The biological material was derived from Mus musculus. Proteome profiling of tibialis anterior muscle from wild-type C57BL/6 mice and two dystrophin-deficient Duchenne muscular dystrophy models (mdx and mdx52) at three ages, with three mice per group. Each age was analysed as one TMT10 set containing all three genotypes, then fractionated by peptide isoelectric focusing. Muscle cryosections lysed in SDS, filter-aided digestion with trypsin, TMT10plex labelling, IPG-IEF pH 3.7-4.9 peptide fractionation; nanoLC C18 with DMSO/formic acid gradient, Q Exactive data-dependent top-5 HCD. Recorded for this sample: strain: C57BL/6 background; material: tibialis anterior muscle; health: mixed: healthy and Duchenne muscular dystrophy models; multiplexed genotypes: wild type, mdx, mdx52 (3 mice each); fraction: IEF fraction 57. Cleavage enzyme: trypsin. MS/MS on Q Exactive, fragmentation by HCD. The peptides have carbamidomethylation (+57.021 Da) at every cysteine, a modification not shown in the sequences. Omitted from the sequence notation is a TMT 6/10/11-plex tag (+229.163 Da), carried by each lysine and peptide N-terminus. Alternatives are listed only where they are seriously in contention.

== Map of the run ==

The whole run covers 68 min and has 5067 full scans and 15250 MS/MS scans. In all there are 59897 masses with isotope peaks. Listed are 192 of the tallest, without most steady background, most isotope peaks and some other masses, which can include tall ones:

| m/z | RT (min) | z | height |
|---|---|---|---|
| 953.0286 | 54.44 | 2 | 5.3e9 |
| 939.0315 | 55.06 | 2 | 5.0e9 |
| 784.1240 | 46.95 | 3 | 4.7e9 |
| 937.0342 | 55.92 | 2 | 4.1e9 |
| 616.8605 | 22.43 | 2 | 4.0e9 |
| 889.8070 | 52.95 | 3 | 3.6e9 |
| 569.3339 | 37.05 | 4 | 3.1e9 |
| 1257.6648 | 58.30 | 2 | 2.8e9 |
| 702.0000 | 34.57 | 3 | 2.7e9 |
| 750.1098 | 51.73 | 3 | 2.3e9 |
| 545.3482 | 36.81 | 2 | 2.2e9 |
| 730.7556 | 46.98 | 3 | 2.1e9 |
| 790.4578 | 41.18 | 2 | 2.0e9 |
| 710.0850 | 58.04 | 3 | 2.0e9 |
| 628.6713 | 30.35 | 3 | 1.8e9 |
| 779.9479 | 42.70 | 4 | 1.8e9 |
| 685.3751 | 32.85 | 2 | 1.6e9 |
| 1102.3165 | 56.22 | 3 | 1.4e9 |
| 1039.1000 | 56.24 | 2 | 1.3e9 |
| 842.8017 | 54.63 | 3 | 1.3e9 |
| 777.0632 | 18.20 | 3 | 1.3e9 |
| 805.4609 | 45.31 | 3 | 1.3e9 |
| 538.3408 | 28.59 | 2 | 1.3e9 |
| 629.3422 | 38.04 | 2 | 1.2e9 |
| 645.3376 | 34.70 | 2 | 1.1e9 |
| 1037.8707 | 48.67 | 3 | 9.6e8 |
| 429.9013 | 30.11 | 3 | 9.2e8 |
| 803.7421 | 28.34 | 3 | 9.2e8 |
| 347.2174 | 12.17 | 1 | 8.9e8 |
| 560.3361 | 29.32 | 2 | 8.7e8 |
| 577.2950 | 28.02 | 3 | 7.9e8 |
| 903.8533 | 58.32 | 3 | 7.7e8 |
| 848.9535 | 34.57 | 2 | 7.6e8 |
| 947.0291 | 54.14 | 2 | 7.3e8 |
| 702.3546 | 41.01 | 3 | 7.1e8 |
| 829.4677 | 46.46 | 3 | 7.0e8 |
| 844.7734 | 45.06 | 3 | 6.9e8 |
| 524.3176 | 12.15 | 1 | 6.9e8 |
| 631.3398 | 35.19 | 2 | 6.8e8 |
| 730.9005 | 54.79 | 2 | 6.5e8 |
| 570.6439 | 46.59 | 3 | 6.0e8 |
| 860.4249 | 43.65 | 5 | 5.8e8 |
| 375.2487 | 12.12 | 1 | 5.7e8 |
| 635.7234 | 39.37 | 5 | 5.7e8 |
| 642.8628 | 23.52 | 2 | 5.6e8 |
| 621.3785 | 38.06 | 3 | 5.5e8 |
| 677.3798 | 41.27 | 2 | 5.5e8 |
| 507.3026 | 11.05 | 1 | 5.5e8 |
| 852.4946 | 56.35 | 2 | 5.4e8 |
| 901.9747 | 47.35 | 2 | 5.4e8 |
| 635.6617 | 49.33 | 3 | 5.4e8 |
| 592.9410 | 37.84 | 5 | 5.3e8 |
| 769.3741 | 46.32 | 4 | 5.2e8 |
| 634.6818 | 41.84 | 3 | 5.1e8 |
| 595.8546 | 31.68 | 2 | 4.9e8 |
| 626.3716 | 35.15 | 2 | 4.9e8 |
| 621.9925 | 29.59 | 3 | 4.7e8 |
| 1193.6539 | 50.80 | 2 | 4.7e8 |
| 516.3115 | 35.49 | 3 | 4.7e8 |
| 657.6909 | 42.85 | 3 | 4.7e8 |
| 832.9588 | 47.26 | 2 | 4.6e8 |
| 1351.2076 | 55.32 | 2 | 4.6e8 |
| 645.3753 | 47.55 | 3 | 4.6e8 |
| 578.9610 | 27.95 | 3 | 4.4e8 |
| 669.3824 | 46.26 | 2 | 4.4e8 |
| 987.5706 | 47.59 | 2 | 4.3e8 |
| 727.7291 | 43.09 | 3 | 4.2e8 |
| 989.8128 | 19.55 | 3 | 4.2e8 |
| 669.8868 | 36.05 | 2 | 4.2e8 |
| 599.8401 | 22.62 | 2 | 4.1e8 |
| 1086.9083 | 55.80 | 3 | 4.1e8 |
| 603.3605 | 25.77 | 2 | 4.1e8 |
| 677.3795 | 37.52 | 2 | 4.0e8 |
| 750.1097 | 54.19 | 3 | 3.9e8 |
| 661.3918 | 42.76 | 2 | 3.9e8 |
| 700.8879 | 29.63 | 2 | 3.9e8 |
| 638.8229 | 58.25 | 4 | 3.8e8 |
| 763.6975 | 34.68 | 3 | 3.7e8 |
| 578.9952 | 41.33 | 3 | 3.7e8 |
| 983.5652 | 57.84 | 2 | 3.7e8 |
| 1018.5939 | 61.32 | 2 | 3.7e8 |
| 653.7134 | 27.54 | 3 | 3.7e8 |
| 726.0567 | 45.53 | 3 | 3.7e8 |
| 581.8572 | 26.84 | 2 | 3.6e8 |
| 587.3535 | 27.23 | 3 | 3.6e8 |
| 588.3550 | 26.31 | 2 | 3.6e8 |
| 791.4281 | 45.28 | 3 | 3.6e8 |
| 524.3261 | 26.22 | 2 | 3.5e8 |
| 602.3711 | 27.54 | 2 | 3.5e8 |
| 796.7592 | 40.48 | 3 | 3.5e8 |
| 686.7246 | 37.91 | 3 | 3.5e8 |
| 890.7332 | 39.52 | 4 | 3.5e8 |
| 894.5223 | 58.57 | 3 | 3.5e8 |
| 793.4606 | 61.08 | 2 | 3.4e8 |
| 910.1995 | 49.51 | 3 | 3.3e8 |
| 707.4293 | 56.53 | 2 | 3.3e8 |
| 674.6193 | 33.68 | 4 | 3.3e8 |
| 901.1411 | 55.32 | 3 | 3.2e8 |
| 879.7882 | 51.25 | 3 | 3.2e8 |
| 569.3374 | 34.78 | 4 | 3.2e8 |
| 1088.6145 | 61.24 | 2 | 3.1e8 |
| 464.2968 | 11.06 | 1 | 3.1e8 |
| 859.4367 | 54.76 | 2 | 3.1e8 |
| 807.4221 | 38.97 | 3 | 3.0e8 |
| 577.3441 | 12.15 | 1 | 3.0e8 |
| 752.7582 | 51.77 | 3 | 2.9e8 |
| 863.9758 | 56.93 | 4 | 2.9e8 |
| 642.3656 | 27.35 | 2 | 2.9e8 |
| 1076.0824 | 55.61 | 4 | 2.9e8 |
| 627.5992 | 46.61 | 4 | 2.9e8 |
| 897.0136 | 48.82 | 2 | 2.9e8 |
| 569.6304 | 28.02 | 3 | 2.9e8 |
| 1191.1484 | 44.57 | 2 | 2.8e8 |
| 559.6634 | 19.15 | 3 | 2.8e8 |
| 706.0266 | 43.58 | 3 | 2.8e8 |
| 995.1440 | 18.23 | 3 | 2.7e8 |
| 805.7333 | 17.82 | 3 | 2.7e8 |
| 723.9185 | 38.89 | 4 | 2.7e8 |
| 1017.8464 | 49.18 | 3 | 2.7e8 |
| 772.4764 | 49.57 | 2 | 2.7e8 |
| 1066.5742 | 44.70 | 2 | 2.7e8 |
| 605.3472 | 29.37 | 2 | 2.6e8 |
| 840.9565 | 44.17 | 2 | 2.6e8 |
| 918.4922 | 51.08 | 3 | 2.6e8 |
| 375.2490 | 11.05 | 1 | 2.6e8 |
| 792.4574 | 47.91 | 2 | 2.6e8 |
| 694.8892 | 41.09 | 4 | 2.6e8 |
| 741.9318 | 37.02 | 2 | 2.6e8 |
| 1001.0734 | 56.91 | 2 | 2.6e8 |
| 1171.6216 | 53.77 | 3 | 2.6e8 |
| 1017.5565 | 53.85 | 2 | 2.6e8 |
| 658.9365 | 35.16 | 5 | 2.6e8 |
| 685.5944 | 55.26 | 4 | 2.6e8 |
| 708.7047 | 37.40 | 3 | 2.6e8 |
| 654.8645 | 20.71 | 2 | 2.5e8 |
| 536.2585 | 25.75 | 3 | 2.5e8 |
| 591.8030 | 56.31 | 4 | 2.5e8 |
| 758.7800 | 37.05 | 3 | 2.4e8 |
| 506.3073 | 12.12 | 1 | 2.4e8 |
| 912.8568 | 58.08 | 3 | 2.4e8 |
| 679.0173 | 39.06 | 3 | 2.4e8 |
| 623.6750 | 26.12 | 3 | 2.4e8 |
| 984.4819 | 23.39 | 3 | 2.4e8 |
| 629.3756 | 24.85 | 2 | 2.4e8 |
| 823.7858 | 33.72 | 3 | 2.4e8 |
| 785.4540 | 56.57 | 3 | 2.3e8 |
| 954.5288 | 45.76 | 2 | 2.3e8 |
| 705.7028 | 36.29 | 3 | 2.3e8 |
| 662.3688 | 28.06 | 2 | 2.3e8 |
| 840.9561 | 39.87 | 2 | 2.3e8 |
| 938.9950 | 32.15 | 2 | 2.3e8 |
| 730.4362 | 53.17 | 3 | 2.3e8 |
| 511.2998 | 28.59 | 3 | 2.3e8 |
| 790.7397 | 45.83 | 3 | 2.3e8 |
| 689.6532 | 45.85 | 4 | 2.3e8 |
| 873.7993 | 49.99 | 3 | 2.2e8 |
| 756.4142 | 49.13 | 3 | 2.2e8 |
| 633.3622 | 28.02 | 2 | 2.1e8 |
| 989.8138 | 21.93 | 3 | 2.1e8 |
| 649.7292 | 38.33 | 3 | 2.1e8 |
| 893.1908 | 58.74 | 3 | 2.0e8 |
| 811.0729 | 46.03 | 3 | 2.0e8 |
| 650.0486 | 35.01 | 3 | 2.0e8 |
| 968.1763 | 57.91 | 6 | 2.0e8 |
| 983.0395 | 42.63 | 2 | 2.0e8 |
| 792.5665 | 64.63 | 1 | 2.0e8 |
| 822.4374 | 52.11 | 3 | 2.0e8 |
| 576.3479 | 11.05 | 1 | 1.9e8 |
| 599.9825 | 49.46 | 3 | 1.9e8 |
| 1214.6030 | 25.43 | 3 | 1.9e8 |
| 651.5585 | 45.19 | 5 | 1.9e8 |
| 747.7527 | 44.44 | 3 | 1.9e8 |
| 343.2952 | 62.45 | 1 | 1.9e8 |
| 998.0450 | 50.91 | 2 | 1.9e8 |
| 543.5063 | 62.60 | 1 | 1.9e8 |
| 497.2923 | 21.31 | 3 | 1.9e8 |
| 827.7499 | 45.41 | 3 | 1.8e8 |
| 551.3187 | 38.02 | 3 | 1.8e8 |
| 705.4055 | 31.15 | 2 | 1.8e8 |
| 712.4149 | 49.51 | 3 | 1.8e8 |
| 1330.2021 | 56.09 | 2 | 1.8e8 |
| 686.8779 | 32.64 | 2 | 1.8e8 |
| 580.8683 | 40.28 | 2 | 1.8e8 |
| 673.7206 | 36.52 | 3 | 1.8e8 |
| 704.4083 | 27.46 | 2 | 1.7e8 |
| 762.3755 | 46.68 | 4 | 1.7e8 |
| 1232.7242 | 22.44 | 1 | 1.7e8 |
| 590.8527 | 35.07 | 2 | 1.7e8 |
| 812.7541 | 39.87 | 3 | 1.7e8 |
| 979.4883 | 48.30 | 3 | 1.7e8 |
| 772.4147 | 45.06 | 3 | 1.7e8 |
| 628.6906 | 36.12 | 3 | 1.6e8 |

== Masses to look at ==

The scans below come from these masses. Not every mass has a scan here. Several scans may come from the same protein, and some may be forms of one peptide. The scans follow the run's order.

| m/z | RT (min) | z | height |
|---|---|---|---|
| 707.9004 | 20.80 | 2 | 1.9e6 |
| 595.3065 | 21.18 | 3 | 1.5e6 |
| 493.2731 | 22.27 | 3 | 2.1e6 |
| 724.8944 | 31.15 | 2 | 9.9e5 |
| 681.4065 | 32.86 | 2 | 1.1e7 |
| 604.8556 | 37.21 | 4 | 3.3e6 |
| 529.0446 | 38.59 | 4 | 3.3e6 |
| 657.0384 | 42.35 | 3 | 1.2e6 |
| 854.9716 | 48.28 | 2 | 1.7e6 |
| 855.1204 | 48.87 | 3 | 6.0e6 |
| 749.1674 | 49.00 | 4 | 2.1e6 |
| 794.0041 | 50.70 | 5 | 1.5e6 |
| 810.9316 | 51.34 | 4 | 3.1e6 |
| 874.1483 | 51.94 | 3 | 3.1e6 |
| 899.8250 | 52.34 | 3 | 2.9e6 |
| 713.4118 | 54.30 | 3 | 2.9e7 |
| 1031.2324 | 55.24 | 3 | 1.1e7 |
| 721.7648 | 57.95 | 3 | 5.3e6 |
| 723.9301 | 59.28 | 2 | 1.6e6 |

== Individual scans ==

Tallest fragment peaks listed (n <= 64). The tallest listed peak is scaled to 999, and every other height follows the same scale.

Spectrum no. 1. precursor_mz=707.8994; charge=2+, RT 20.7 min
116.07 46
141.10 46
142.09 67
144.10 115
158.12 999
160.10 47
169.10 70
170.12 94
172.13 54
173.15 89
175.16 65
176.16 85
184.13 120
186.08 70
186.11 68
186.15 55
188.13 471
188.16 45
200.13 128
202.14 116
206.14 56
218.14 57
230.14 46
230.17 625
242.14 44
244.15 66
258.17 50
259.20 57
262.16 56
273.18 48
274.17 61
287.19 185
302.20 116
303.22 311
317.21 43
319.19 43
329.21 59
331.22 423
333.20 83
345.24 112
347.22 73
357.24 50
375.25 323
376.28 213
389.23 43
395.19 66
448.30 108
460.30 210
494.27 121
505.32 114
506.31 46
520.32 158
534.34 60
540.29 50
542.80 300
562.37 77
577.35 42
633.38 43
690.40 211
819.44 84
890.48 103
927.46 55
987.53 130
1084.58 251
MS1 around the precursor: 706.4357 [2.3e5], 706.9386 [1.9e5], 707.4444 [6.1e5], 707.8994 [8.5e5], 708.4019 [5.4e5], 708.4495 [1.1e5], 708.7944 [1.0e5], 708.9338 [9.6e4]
Peak identities: {"y1 +K": 376.28, "y2 +E": 505.32, "y3 +Q": 633.38, "y4 +G": 690.40, "y5 +E": 819.44, "y6 +A": 890.48, "y7 +P": 987.53, "y7(2+)": 494.27, "y8 +P": 1084.58, "y8(2+)": 542.80, "b1 +T": 331.22, "a1": 303.22, "int PPAE": 395.19, "intact tag": 230.17}
Top hit: TPPAEGQEK
ID confidence: firm, 99%
Next best: none
Protein: Translin-associated protein X (Tsnax, Q9QZE7)

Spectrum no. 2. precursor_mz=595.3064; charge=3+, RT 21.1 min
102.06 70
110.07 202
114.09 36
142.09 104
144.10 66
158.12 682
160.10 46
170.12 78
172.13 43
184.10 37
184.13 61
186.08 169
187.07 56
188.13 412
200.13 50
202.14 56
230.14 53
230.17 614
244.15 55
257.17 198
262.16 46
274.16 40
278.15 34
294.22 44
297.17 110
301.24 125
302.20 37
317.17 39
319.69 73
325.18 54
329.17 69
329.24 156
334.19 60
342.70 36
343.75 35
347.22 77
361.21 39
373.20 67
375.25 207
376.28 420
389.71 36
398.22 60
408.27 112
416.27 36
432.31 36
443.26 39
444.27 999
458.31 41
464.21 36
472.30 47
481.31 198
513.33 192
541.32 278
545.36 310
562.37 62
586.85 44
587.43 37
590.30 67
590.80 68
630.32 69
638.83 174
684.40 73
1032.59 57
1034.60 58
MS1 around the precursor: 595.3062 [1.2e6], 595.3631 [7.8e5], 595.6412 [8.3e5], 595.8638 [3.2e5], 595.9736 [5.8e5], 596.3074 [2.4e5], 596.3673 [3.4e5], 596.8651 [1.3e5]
Peak identities: {"y1 +K": 376.28, "y2 +H": 513.33, "y2(2+)": 257.17, "y4 +GN": 684.40, "y4(2+)": 342.70, "b1 +V": 329.24, "b2 +D": 444.27, "b3 +P": 541.32, "y4-NH3(2+)": 334.19, "y5-H2O(2+)": 398.22, "a1": 301.24, "a2": 416.27, "imm. E": 102.06, "imm. H": 110.07, "intact tag": 230.17}
Top hit: VDPPM[Oxidation]GEEGNHK
ID confidence: firm, 99%
Next best: none
Protein: La-related protein 1 (Larp1, Q6ZQ58)

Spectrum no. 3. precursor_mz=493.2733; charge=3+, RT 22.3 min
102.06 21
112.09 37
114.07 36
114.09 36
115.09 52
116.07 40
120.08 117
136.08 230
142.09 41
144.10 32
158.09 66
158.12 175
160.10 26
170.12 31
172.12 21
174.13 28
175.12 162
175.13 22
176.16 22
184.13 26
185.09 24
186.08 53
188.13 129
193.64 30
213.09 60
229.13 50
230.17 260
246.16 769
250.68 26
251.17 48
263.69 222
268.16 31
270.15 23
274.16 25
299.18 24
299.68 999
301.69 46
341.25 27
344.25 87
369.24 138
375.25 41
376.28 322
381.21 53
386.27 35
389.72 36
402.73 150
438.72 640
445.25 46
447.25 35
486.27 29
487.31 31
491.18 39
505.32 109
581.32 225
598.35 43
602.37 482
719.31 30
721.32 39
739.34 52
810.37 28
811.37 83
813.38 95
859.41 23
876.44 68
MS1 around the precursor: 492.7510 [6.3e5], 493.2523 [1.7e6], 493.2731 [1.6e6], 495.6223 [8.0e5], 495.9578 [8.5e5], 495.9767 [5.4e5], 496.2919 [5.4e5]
Peak identities: {"y1 +K": 376.28, "y2 +E": 505.32, "y3 +P": 602.37, "y3(2+)": 301.69, "b1 +R": 386.27, "b1(2+)": 193.64, "b3 +PD": 598.35, "b3(2+)": 299.68, "b4(2+) +Y": 381.21, "b5 +D": 876.44, "b5(2+)": 438.72, "y2-H2O": 487.31, "b3-NH3": 581.32, "b5-NH3": 859.41, "int PD-CO": 185.09, "int PD": 213.09, "int PDYD": 491.18, "imm. E": 102.06, "imm. R-NH3": 112.09, "imm. Y": 136.08, "intact tag": 230.17}
Top hit: RPDYDPEK
ID confidence: firm, 99%
Next best: none
Protein: Conserved oligomeric Golgi complex subunit 5 (Cog5, Q8C0L8)

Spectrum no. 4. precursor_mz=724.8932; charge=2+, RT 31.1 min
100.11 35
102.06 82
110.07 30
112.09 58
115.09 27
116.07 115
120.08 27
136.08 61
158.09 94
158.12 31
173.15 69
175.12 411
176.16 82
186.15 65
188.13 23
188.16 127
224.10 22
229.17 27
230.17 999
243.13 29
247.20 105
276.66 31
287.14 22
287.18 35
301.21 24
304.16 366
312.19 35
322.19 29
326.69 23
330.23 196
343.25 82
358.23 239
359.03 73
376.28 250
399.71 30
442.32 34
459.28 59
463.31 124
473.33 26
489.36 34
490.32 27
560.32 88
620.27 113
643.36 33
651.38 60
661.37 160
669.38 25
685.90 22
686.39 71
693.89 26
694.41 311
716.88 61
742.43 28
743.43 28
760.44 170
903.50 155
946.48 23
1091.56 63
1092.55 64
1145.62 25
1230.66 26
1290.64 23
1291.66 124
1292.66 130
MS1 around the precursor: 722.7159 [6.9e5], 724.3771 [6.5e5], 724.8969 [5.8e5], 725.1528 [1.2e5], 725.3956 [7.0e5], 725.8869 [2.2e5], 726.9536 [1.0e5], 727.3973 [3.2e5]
Peak identities: {"y1 +R": 175.12, "y2 +E": 304.16, "y9": 1091.56, "b1 +Q": 358.23, "b2 +T": 459.28, "b3 +T": 560.32, "b4 +T": 661.37, "b5 +V": 760.44, "b6 +E[Methyl]": 903.50, "b8 +LE": 1145.62, "y1-NH3": 158.09, "y2-NH3": 287.14, "b4-H2O": 643.36, "b5-H2O": 742.43, "a1": 330.23, "imm. E": 102.06, "imm. R-NH3": 112.09, "intact tag": 230.17, "y9 isotope": 1092.55}
Top hit: QTTTVE[Methyl]LEER
ID confidence: good, 90%
Next best: none
Protein: Myomesin-3 (Myom3, A2ABU4)

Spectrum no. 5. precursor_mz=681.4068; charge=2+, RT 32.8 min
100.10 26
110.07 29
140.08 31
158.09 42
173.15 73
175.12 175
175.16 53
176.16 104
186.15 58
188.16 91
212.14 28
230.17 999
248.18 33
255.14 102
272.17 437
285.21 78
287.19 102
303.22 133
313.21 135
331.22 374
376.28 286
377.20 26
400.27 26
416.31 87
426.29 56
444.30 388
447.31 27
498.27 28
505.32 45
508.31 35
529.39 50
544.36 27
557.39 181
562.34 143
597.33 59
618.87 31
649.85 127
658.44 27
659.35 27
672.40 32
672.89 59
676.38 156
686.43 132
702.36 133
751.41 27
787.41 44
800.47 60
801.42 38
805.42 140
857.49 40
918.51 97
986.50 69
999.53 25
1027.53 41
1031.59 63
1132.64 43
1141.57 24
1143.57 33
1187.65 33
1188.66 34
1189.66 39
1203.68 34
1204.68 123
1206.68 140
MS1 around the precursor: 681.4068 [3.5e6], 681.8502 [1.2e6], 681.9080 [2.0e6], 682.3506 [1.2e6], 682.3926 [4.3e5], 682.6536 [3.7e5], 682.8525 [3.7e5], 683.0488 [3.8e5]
Peak identities: {"y1 +K": 376.28, "y2 +E": 505.32, "y3 +G": 562.34, "y4 +N": 676.38, "y5 +E": 805.42, "y6 +I": 918.51, "y7 +L": 1031.59, "b1 +T": 331.22, "b2 +L": 444.30, "b3 +I": 557.39, "b4 +E": 686.43, "b5 +N": 800.47, "b6 +G": 857.49, "y4-NH3": 659.35, "y5-H2O": 787.41, "b2-H2O": 426.29, "a1": 303.22, "a2": 416.31, "a3": 529.39, "a4": 658.44, "p-H2O(2+)": 672.40, "p-NH3(2+)": 672.89, "intact tag": 230.17}
Top hit: TLIENGEK
ID confidence: firm, 99%
Next best: none
Protein: Nuclear pore glycoprotein p62 (Nup62, Q63850)

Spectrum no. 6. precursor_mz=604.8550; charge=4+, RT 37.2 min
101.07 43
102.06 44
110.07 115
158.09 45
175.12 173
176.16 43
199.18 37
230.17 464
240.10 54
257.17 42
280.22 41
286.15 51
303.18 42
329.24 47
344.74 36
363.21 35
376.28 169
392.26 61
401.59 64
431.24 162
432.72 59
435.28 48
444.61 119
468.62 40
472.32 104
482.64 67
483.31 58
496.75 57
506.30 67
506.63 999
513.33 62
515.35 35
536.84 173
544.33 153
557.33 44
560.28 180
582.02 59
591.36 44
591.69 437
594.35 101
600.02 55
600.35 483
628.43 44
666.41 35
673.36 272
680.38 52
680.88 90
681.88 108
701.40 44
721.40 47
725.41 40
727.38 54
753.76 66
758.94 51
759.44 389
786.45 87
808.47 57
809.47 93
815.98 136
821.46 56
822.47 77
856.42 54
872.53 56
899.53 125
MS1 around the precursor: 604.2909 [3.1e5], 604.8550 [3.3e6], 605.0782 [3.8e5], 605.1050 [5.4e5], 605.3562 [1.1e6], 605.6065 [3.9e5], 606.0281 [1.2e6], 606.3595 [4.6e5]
Peak identities: {"y1 +R": 175.12, "y2 +Q": 303.18, "y3 +Q": 431.24, "y4 +E": 560.28, "y5 +L": 673.36, "y6 +L": 786.45, "y7 +L": 899.53, "b4(3+)": 401.59, "b5(2+) +E": 666.41, "b5(3+)": 444.61, "b7(2+) +AD": 759.44, "b7(3+)": 506.63, "b8(2+) +L": 815.98, "b8(3+)": 544.33, "b9(2+) +L": 872.53, "b9(3+)": 582.02, "y1-NH3": 158.09, "y2-NH3": 286.15, "p-H2O(4+)": 600.35, "imm. Q": 101.07, "imm. E": 102.06, "intact tag": 230.17}
Top hit: KEKEEADLLLEQQR
ID confidence: firm, 99%
Next best: none
Protein: Kinesin-like protein KIF1C (Kif1c, O35071) (or a close relative)

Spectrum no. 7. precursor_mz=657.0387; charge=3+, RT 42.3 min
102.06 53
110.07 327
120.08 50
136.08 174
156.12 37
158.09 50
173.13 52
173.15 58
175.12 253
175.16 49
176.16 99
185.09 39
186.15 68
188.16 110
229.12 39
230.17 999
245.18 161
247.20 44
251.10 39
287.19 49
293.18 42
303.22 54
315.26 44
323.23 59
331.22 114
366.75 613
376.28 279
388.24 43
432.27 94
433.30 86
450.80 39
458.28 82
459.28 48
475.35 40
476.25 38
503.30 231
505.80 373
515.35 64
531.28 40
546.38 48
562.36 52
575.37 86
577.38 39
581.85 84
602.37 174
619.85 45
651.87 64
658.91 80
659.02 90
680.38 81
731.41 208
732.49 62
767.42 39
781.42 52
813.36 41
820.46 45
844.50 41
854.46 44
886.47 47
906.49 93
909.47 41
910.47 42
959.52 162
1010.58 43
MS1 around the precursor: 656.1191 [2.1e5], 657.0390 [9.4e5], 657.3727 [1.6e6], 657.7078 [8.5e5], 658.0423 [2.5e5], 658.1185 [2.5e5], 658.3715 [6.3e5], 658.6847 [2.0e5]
Peak identities: {"y1 +R": 175.12, "y3(2+) +LK": 323.23, "y4 +S": 732.49, "y4(2+)": 366.75, "y6 +YD": 1010.58, "y6(2+)": 505.80, "y8(2+) +ID": 619.85, "b1 +T": 331.22, "b2 +T": 432.27, "b3 +A": 503.30, "b4 +V": 602.37, "b5 +E": 731.41, "b6 +I": 844.50, "b7 +D": 959.52, "y1-NH3": 158.09, "y2-NH3": 515.35, "a1": 303.22, "int VE": 229.12, "imm. E": 102.06, "imm. Y": 136.08, "intact tag": 230.17}
Top hit: TTAVEIDYDSLKR
ID confidence: firm, 99%
Next best: none
Protein: FYN-binding protein 1 (Fyb1, O35601)

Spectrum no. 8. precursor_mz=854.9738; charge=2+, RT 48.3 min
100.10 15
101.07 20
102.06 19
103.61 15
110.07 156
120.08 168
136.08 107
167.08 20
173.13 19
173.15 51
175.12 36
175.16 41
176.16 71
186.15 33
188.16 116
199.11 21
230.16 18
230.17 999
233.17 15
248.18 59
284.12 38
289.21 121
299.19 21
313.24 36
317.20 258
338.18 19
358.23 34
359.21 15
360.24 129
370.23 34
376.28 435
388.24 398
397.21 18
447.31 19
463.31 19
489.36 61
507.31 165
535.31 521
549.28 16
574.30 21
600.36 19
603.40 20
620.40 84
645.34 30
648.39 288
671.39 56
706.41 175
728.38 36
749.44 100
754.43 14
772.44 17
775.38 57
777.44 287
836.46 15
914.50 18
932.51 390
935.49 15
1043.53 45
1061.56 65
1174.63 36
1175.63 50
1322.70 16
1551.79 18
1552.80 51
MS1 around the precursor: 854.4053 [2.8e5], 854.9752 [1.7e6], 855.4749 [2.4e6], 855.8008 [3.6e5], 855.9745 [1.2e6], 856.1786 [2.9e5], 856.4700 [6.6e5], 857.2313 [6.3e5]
Peak identities: {"y1 +K": 376.28, "y4 +GLC": 706.41, "y6 +PE": 932.51, "y7 +E": 1061.56, "y8 +L": 1174.63, "b1 +S": 317.20, "b2 +A": 388.24, "b3 +F": 535.31, "b4 +L": 648.39, "b5 +E": 777.44, "y6-H2O": 914.50, "y7-H2O": 1043.53, "b2-H2O": 370.23, "a1": 289.21, "a2": 360.24, "a3": 507.31, "a4": 620.40, "a5": 749.44, "int PEG": 284.12, "int PEGL": 397.21, "imm. E": 102.06, "imm. F": 120.08, "intact tag": 230.17, "y8 isotope": 1175.63}
Top hit: SAFLEPEGLCK
ID confidence: good, 90%
Next best: SAFLEPEGCLK (speculative, 10%)
Protein: Germinal-center associated nuclear protein (Mcm3ap, Q9WUU9)

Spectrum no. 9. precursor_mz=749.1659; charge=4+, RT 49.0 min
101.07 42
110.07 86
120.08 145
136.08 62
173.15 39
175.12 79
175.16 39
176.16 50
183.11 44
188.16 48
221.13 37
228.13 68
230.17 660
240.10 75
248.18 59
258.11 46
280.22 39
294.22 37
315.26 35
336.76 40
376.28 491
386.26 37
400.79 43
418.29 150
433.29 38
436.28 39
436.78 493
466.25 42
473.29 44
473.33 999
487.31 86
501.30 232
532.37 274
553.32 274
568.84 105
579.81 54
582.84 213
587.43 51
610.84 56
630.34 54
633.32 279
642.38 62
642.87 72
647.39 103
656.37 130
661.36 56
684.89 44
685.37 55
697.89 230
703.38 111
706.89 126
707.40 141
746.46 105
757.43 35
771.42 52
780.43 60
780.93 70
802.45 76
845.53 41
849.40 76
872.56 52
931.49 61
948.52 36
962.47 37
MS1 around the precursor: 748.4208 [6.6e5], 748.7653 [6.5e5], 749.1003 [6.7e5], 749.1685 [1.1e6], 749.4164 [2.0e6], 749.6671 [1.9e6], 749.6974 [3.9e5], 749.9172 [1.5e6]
Peak identities: {"y1 +K": 376.28, "y2 +P": 473.33, "y5(2+) +CKD": 553.32, "y6(2+) +D": 610.84, "y7(2+) +T": 661.36, "b1 +K": 587.43, "b1(2+)": 294.22, "b4 +IGD": 872.56, "b4(2+)": 436.78, "b5(2+) +E": 501.30, "b6(2+) +Y": 582.84, "b7(2+) +F": 656.37, "b8(2+) +T": 706.89, "b9(2+) +F": 780.43, "b8-H2O(2+)": 697.89, "b9-H2O(2+)": 771.42, "int KD": 473.29, "int DCK": 633.32, "imm. F": 120.08, "imm. Y": 136.08, "intact tag": 230.17, "b8(2+) isotope": 707.40, "b9(2+) isotope": 780.93}
Top hit: KIGDEYFTFITDCKDPK
ID confidence: firm, 99%
Next best: none
Protein: T-complex protein 1 subunit gamma (Cct3, P80318)

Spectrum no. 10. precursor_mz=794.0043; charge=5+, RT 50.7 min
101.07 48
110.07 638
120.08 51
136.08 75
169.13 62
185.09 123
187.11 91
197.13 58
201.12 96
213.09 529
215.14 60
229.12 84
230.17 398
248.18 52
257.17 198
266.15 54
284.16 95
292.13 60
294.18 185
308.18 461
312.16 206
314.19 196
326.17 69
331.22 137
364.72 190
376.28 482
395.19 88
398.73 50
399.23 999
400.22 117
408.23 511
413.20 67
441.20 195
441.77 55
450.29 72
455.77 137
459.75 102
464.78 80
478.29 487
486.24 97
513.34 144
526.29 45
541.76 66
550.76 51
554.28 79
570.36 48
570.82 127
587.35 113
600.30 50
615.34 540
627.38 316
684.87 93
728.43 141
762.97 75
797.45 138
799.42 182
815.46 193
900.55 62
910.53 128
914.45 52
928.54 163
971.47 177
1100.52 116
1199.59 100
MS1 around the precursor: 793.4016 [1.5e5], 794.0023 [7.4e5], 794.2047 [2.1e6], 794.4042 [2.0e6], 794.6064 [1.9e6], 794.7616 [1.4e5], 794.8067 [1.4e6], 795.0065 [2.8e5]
Peak identities: {"y1 +K": 376.28, "y2 +H": 513.34, "y2(2+)": 257.17, "y3 +G": 570.36, "y4 +G": 627.38, "y4(2+)": 314.19, "y6 +GD": 799.42, "y6(2+)": 400.22, "y7 +D": 914.45, "y8 +G": 971.47, "y8(2+)": 486.24, "y9 +E": 1100.52, "y9(2+)": 550.76, "y10 +V": 1199.59, "y10(2+)": 600.30, "b1 +T": 331.22, "b2 +F": 478.29, "b3 +H": 615.34, "b3(2+)": 308.18, "b4 +L": 728.43, "b4(2+)": 364.72, "b5 +S": 815.46, "b5(2+)": 408.23, "b6 +L": 928.54, "b6(2+)": 464.78, "b8(2+) +PD": 570.82, "b10(2+) +VE": 684.87, "y9-H2O(2+)": 541.76, "b5-H2O": 797.45, "b5-H2O(2+)": 399.23, "b6-H2O": 910.53, "b6-H2O(2+)": 455.77, "a2": 450.29, "a3": 587.35, "a6": 900.55, "int PV-CO": 169.13, "int SP": 185.09, "int VS": 187.11, "int PV": 197.13, "int LS": 201.12, "int PD": 213.09, "int LT": 215.14, "int VE": 229.12, "int SPV-H2O": 266.15, "int SPV": 284.16, "int YQ": 292.13, "int PDV": 312.16, "int LPD": 326.17, "int SLPD": 413.20, "int PDVE": 441.20, "int PDVEL": 554.28, "imm. Q": 101.07, "imm. H": 110.07, "imm. F": 120.08, "imm. Y": 136.08, "intact tag": 230.17}
Top hit: TFHLSLPDVELTSPVSSHAEYQVVEGDGDGGHK
ID confidence: firm, 99%
Next best: none
Protein: Periaxin (Prx, O55103)

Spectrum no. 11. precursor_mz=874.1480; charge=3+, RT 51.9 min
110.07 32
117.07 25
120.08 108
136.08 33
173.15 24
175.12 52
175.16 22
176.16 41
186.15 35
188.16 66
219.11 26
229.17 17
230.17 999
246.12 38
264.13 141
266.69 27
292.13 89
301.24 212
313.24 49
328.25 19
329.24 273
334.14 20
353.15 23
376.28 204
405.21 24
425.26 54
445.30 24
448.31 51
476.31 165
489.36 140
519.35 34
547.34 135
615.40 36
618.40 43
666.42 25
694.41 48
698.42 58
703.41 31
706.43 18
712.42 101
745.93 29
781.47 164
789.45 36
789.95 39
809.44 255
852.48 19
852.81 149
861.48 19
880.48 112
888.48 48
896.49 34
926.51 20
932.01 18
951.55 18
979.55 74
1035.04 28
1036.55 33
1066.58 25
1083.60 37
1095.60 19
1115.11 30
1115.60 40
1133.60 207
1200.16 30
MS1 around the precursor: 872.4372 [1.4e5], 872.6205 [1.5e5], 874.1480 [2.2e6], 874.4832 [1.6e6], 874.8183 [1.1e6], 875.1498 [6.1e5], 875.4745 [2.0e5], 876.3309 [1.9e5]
Peak identities: {"y1 +K": 376.28, "y2 +L": 489.36, "y3 +E": 618.40, "y4 +Y": 781.47, "y5 +D": 896.49, "b1 +V": 329.24, "b2 +F": 476.31, "b3 +A": 547.34, "b4 +F": 694.41, "b5 +D": 809.44, "b6 +A": 880.48, "b7 +V": 979.55, "b8 +S": 1066.58, "b9(2+) +K": 712.42, "b11(2+) +PG": 789.45, "y7-CH4SO": 1036.55, "y8-CH4SO": 1133.60, "b9-H2O(2+)": 703.41, "a1": 301.24, "a2": 448.31, "a3": 519.35, "a4": 666.42, "a6": 852.48, "a7": 951.55, "p-CH4SO(3+)": 852.81, "int FA": 219.11, "int AFD": 334.14, "int SK": 445.30, "int AVSK": 615.40, "imm. F": 120.08, "imm. Y": 136.08, "intact tag": 230.17, "b11(2+) isotope": 789.95}
Top hit: VFAFDAVSKPGM[Oxidation]DYELK
ID confidence: firm, 99%
Next best: none
Protein: Probable E3 ubiquitin-protein ligase IRF2BPL (Irf2bpl, Q8K3X4)

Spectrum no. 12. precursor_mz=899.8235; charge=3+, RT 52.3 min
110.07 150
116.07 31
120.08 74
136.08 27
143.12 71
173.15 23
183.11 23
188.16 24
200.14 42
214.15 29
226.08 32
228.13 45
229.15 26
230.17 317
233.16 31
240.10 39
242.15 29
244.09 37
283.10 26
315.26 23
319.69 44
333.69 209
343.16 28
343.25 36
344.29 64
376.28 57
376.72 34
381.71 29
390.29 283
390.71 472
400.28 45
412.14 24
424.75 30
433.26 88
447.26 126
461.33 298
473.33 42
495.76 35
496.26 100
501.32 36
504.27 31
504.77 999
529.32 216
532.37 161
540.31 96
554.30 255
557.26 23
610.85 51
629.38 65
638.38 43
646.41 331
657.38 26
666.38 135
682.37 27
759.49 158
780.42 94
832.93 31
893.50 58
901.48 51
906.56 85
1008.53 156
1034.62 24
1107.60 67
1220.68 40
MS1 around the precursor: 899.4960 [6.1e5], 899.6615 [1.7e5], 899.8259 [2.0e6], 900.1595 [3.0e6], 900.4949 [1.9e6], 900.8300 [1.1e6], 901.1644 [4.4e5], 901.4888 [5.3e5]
Peak identities: no ion series assigned
Top hit: unassigned

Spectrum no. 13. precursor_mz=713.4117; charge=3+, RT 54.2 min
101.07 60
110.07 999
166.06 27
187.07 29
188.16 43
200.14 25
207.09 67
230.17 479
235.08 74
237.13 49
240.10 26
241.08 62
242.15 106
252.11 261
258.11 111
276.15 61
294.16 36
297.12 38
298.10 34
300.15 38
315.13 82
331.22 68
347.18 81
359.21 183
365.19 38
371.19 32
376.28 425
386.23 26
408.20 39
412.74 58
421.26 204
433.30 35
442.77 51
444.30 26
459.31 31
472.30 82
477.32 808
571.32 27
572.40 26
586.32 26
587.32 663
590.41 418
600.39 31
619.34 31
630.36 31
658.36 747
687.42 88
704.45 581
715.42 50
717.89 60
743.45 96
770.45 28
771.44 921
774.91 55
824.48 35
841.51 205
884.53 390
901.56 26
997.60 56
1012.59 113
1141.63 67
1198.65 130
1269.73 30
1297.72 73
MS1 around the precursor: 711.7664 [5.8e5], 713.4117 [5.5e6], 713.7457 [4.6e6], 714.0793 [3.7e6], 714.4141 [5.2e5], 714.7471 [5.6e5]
Peak identities: {"y1 +K": 376.28, "y2 +T": 477.32, "y3 +I": 590.41, "y4 +N": 704.45, "y5 +H": 841.51, "y5(2+)": 421.26, "y7 +GV": 997.60, "b1 +E": 359.21, "b2 +L": 472.30, "b3 +D": 587.32, "b4 +A": 658.36, "b5 +I": 771.44, "b6 +I": 884.53, "b7 +Q": 1012.59, "b8 +E": 1141.63, "b9 +G": 1198.65, "b10 +V": 1297.72, "b11(2+) +H": 717.89, "b12(2+) +N": 774.91, "y2-H2O": 459.31, "y3-H2O": 572.40, "y4-NH3": 687.42, "y5-NH3": 824.48, "y5-NH3(2+)": 412.74, "y9-NH3(2+)": 619.34, "a1": 331.22, "a2": 444.30, "a4": 630.36, "a5": 743.45, "a10": 1269.73, "int DA": 187.07, "int VH": 237.13, "int QE-H2O": 240.10, "int IQ": 242.15, "int HN": 252.11, "int QE": 258.11, "int GVH": 294.16, "int QEG-H2O": 297.12, "int LDA": 300.15, "int QEG": 315.13, "int HNI": 365.19, "int IQE": 371.19, "int GVHN": 408.20, "imm. Q": 101.07, "imm. H": 110.07, "intact tag": 230.17}
Top hit: ELDAIIQEGVHNITK
ID confidence: firm, 99%
Next best: none
Protein: ATP-dependent RNA helicase SUPV3L1, mitochondrial (Supv3l1, Q80YD1)

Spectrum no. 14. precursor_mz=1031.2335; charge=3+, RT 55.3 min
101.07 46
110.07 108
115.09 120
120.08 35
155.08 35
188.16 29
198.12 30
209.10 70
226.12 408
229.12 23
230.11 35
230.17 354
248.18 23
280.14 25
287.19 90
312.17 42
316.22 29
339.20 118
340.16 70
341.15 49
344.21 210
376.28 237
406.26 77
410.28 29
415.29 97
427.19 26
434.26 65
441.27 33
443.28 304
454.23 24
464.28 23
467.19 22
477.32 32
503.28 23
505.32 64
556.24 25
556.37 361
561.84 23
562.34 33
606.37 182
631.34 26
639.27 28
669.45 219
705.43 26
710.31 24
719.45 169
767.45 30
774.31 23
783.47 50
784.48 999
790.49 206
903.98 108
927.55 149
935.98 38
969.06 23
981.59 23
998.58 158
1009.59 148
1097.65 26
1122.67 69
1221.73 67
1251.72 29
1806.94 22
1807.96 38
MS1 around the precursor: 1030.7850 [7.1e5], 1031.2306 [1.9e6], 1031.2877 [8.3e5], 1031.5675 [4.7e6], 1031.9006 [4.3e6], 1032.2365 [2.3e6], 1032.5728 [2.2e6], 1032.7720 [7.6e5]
Peak identities: {"y1 +K": 376.28, "y2 +E": 505.32, "y3 +T": 606.37, "y4 +L": 719.45, "y5 +A": 790.49, "y6 +H": 927.55, "y6(2+)": 464.28, "y7 +A": 998.58, "y8 +V": 1097.65, "y17(2+)": 935.98, "b1 +N": 344.21, "b2 +V": 443.28, "b3 +L": 556.37, "b4 +L": 669.45, "b5 +D": 784.48, "b7 +PQ": 1009.59, "b8 +L": 1122.67, "b9 +V": 1221.73, "y10-CH4SO": 1251.72, "y17-CH4SO": 1806.94, "y17-CH4SO(2+)": 903.98, "b5-NH3": 767.45, "a1": 316.22, "a2": 415.29, "a7": 981.59, "int PG": 155.08, "int PQ-CO": 198.12, "int AH": 209.10, "int PQ": 226.12, "int LD": 229.12, "int AHA": 280.14, "int PQL": 339.20, "int PGGGA": 340.16, "int DPQ": 341.15, "int PGGGAS": 427.19, "int VLLD": 441.27, "int LDPQ": 454.23, "imm. Q": 101.07, "imm. H": 110.07, "intact tag": 230.17, "y17-CH4SO isotope": 1807.96}
Top hit: NVLLDPQLVPGGGASEM[Oxidation]AVAHALTEK
ID confidence: firm, 99%
Next best: none
Protein: T-complex protein 1 subunit gamma (Cct3, P80318)

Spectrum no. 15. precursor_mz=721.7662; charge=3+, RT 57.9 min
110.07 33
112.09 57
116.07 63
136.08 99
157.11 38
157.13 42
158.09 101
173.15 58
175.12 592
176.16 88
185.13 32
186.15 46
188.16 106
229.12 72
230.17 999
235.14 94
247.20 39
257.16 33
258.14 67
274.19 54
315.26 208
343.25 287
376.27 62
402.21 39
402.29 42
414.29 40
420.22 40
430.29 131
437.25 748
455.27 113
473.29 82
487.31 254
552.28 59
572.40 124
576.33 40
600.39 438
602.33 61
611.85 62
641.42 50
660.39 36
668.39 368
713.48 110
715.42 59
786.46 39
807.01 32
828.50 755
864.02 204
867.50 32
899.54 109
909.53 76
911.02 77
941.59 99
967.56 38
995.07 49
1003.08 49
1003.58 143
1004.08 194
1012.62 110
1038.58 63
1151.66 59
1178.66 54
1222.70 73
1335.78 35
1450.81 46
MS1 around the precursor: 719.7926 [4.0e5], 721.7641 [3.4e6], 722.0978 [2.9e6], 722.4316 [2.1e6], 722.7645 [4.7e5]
Peak identities: {"y1 +R": 175.12, "y2 +V": 274.19, "y3 +Y": 437.25, "y4 +D": 552.28, "y5 +K": 909.53, "y5(2+)": 455.27, "y6 +E": 1038.58, "y7 +L": 1151.66, "y7(2+)": 576.33, "y8 +A": 1222.70, "y8(2+)": 611.85, "y9 +L": 1335.78, "y9(2+)": 668.39, "y10 +D": 1450.81, "y13(2+) +GLL": 867.50, "y14(2+) +S": 911.02, "b1 +L": 343.25, "b2 +S": 430.29, "b3 +G": 487.31, "b4 +L": 600.39, "b5 +L": 713.48, "b6 +D": 828.50, "b7 +L": 941.59, "b8 +A": 1012.62, "b12(2+)": 864.02, "y1-H2O": 157.11, "y1-NH3": 158.09, "y2-NH3": 257.16, "y3-NH3": 420.22, "a1": 315.26, "a2": 402.29, "a4": 572.40, "int LA-CO": 157.13, "int LA": 185.13, "int LD": 229.12, "int SGL": 258.14, "int KD": 473.29, "int EKD": 602.33, "int LEKD": 715.42, "imm. R-NH3": 112.09, "imm. Y": 136.08, "intact tag": 230.17}
Top hit: LSGLLDLALEKDYVR
ID confidence: firm, 99%
Next best: none
Protein: Alpha-amylase 1 (Amy1, P00687)

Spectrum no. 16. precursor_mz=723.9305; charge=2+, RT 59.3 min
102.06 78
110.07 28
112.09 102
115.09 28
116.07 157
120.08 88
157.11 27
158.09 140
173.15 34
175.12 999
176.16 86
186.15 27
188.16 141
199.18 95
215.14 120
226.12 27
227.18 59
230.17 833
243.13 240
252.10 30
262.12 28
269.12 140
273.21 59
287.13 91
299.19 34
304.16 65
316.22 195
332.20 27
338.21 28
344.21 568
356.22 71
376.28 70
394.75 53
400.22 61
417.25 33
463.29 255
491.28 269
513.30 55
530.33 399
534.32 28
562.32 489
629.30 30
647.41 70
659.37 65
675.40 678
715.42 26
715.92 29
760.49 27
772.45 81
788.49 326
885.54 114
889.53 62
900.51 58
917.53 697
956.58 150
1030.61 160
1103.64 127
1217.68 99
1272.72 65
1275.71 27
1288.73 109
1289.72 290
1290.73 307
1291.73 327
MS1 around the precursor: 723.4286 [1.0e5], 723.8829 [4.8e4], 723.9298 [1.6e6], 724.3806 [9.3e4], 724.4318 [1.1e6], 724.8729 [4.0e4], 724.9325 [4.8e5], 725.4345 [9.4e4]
Peak identities: {"y1 +R": 175.12, "y2 +E": 304.16, "y3 +L": 417.25, "y4 +L": 530.33, "y5 +E": 659.37, "y6 +L": 772.45, "y7 +L": 885.54, "y8 +A": 956.58, "y9 +F": 1103.64, "b1 +N": 344.21, "b2 +F": 491.28, "b3 +A": 562.32, "b4 +L": 675.40, "b5 +L": 788.49, "b6 +E": 917.53, "b7 +L": 1030.61, "y1-H2O": 157.11, "y1-NH3": 158.09, "y2-NH3": 287.13, "y3-NH3": 400.22, "y4-NH3": 513.30, "b6-NH3": 900.51, "a1": 316.22, "a2": 463.29, "a3": 534.32, "a4": 647.41, "a5": 760.49, "a6": 889.53, "p-NH3(2+)": 715.42, "int LL-CO": 199.18, "int LE-CO": 215.14, "int LL": 227.18, "int LE": 243.13, "int FAL": 332.20, "int LLE-H2O": 338.21, "int LLE": 356.22, "imm. E": 102.06, "imm. R-NH3": 112.09, "imm. F": 120.08, "intact tag": 230.17, "p-NH3(2+) isotope": 715.92}
Top hit: NFALLELLER
ID confidence: firm, 99%
Next best: none
Protein: E3 ubiquitin-protein ligase TRIM23 (Trim23, Q8BGX0)

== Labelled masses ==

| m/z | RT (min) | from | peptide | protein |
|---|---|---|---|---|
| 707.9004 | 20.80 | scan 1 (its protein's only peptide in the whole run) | TPPAEGQEK | Tsnax (rests on one peptide) |
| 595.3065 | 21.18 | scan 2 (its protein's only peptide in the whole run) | VDPPM[Oxidation]GEEGNHK | Larp1 (rests on one peptide) |
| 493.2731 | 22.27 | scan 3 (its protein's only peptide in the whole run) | RPDYDPEK | Cog5 (rests on one peptide) |
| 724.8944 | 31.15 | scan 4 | QTTTVE[Methyl]LEER | Myom3 |
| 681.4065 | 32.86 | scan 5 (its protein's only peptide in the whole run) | TLIENGEK | Nup62 (rests on one peptide) |
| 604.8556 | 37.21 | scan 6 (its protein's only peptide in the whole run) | KEKEEADLLLEQQR | Kif1c (or a close relative) (rests on one peptide) |
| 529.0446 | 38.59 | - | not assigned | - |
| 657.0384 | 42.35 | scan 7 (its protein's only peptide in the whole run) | TTAVEIDYDSLKR | Fyb1 (rests on one peptide) |
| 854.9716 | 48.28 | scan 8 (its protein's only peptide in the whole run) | SAFLEPEGLCK | Mcm3ap (rests on one peptide) |
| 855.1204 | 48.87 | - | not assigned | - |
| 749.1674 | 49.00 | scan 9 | KIGDEYFTFITDCKDPK | Cct3 |
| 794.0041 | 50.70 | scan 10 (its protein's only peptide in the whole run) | TFHLSLPDVELTSPVSSHAEYQVVEGDGDGGHK | Prx (rests on one peptide) |
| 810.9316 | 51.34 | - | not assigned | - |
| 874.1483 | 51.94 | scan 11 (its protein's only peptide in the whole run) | VFAFDAVSKPGM[Oxidation]DYELK | Irf2bpl (rests on one peptide) |
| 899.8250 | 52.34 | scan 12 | not assigned | - |
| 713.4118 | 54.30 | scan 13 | ELDAIIQEGVHNITK | Supv3l1 |
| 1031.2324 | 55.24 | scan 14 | NVLLDPQLVPGGGASEM[Oxidation]AVAHALTEK | Cct3 |
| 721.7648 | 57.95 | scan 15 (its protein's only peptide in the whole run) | LSGLLDLALEKDYVR | Amy1 (rests on one peptide) |
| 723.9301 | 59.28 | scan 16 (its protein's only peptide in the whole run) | NFALLELLER | Trim23 (rests on one peptide) |

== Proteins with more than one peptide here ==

- Scans 9 and 14: 2 peptides of T-complex protein 1 subunit gamma (Cct3, P80318). These scans cover residues 354-370 and 400-425 of its 545 residues.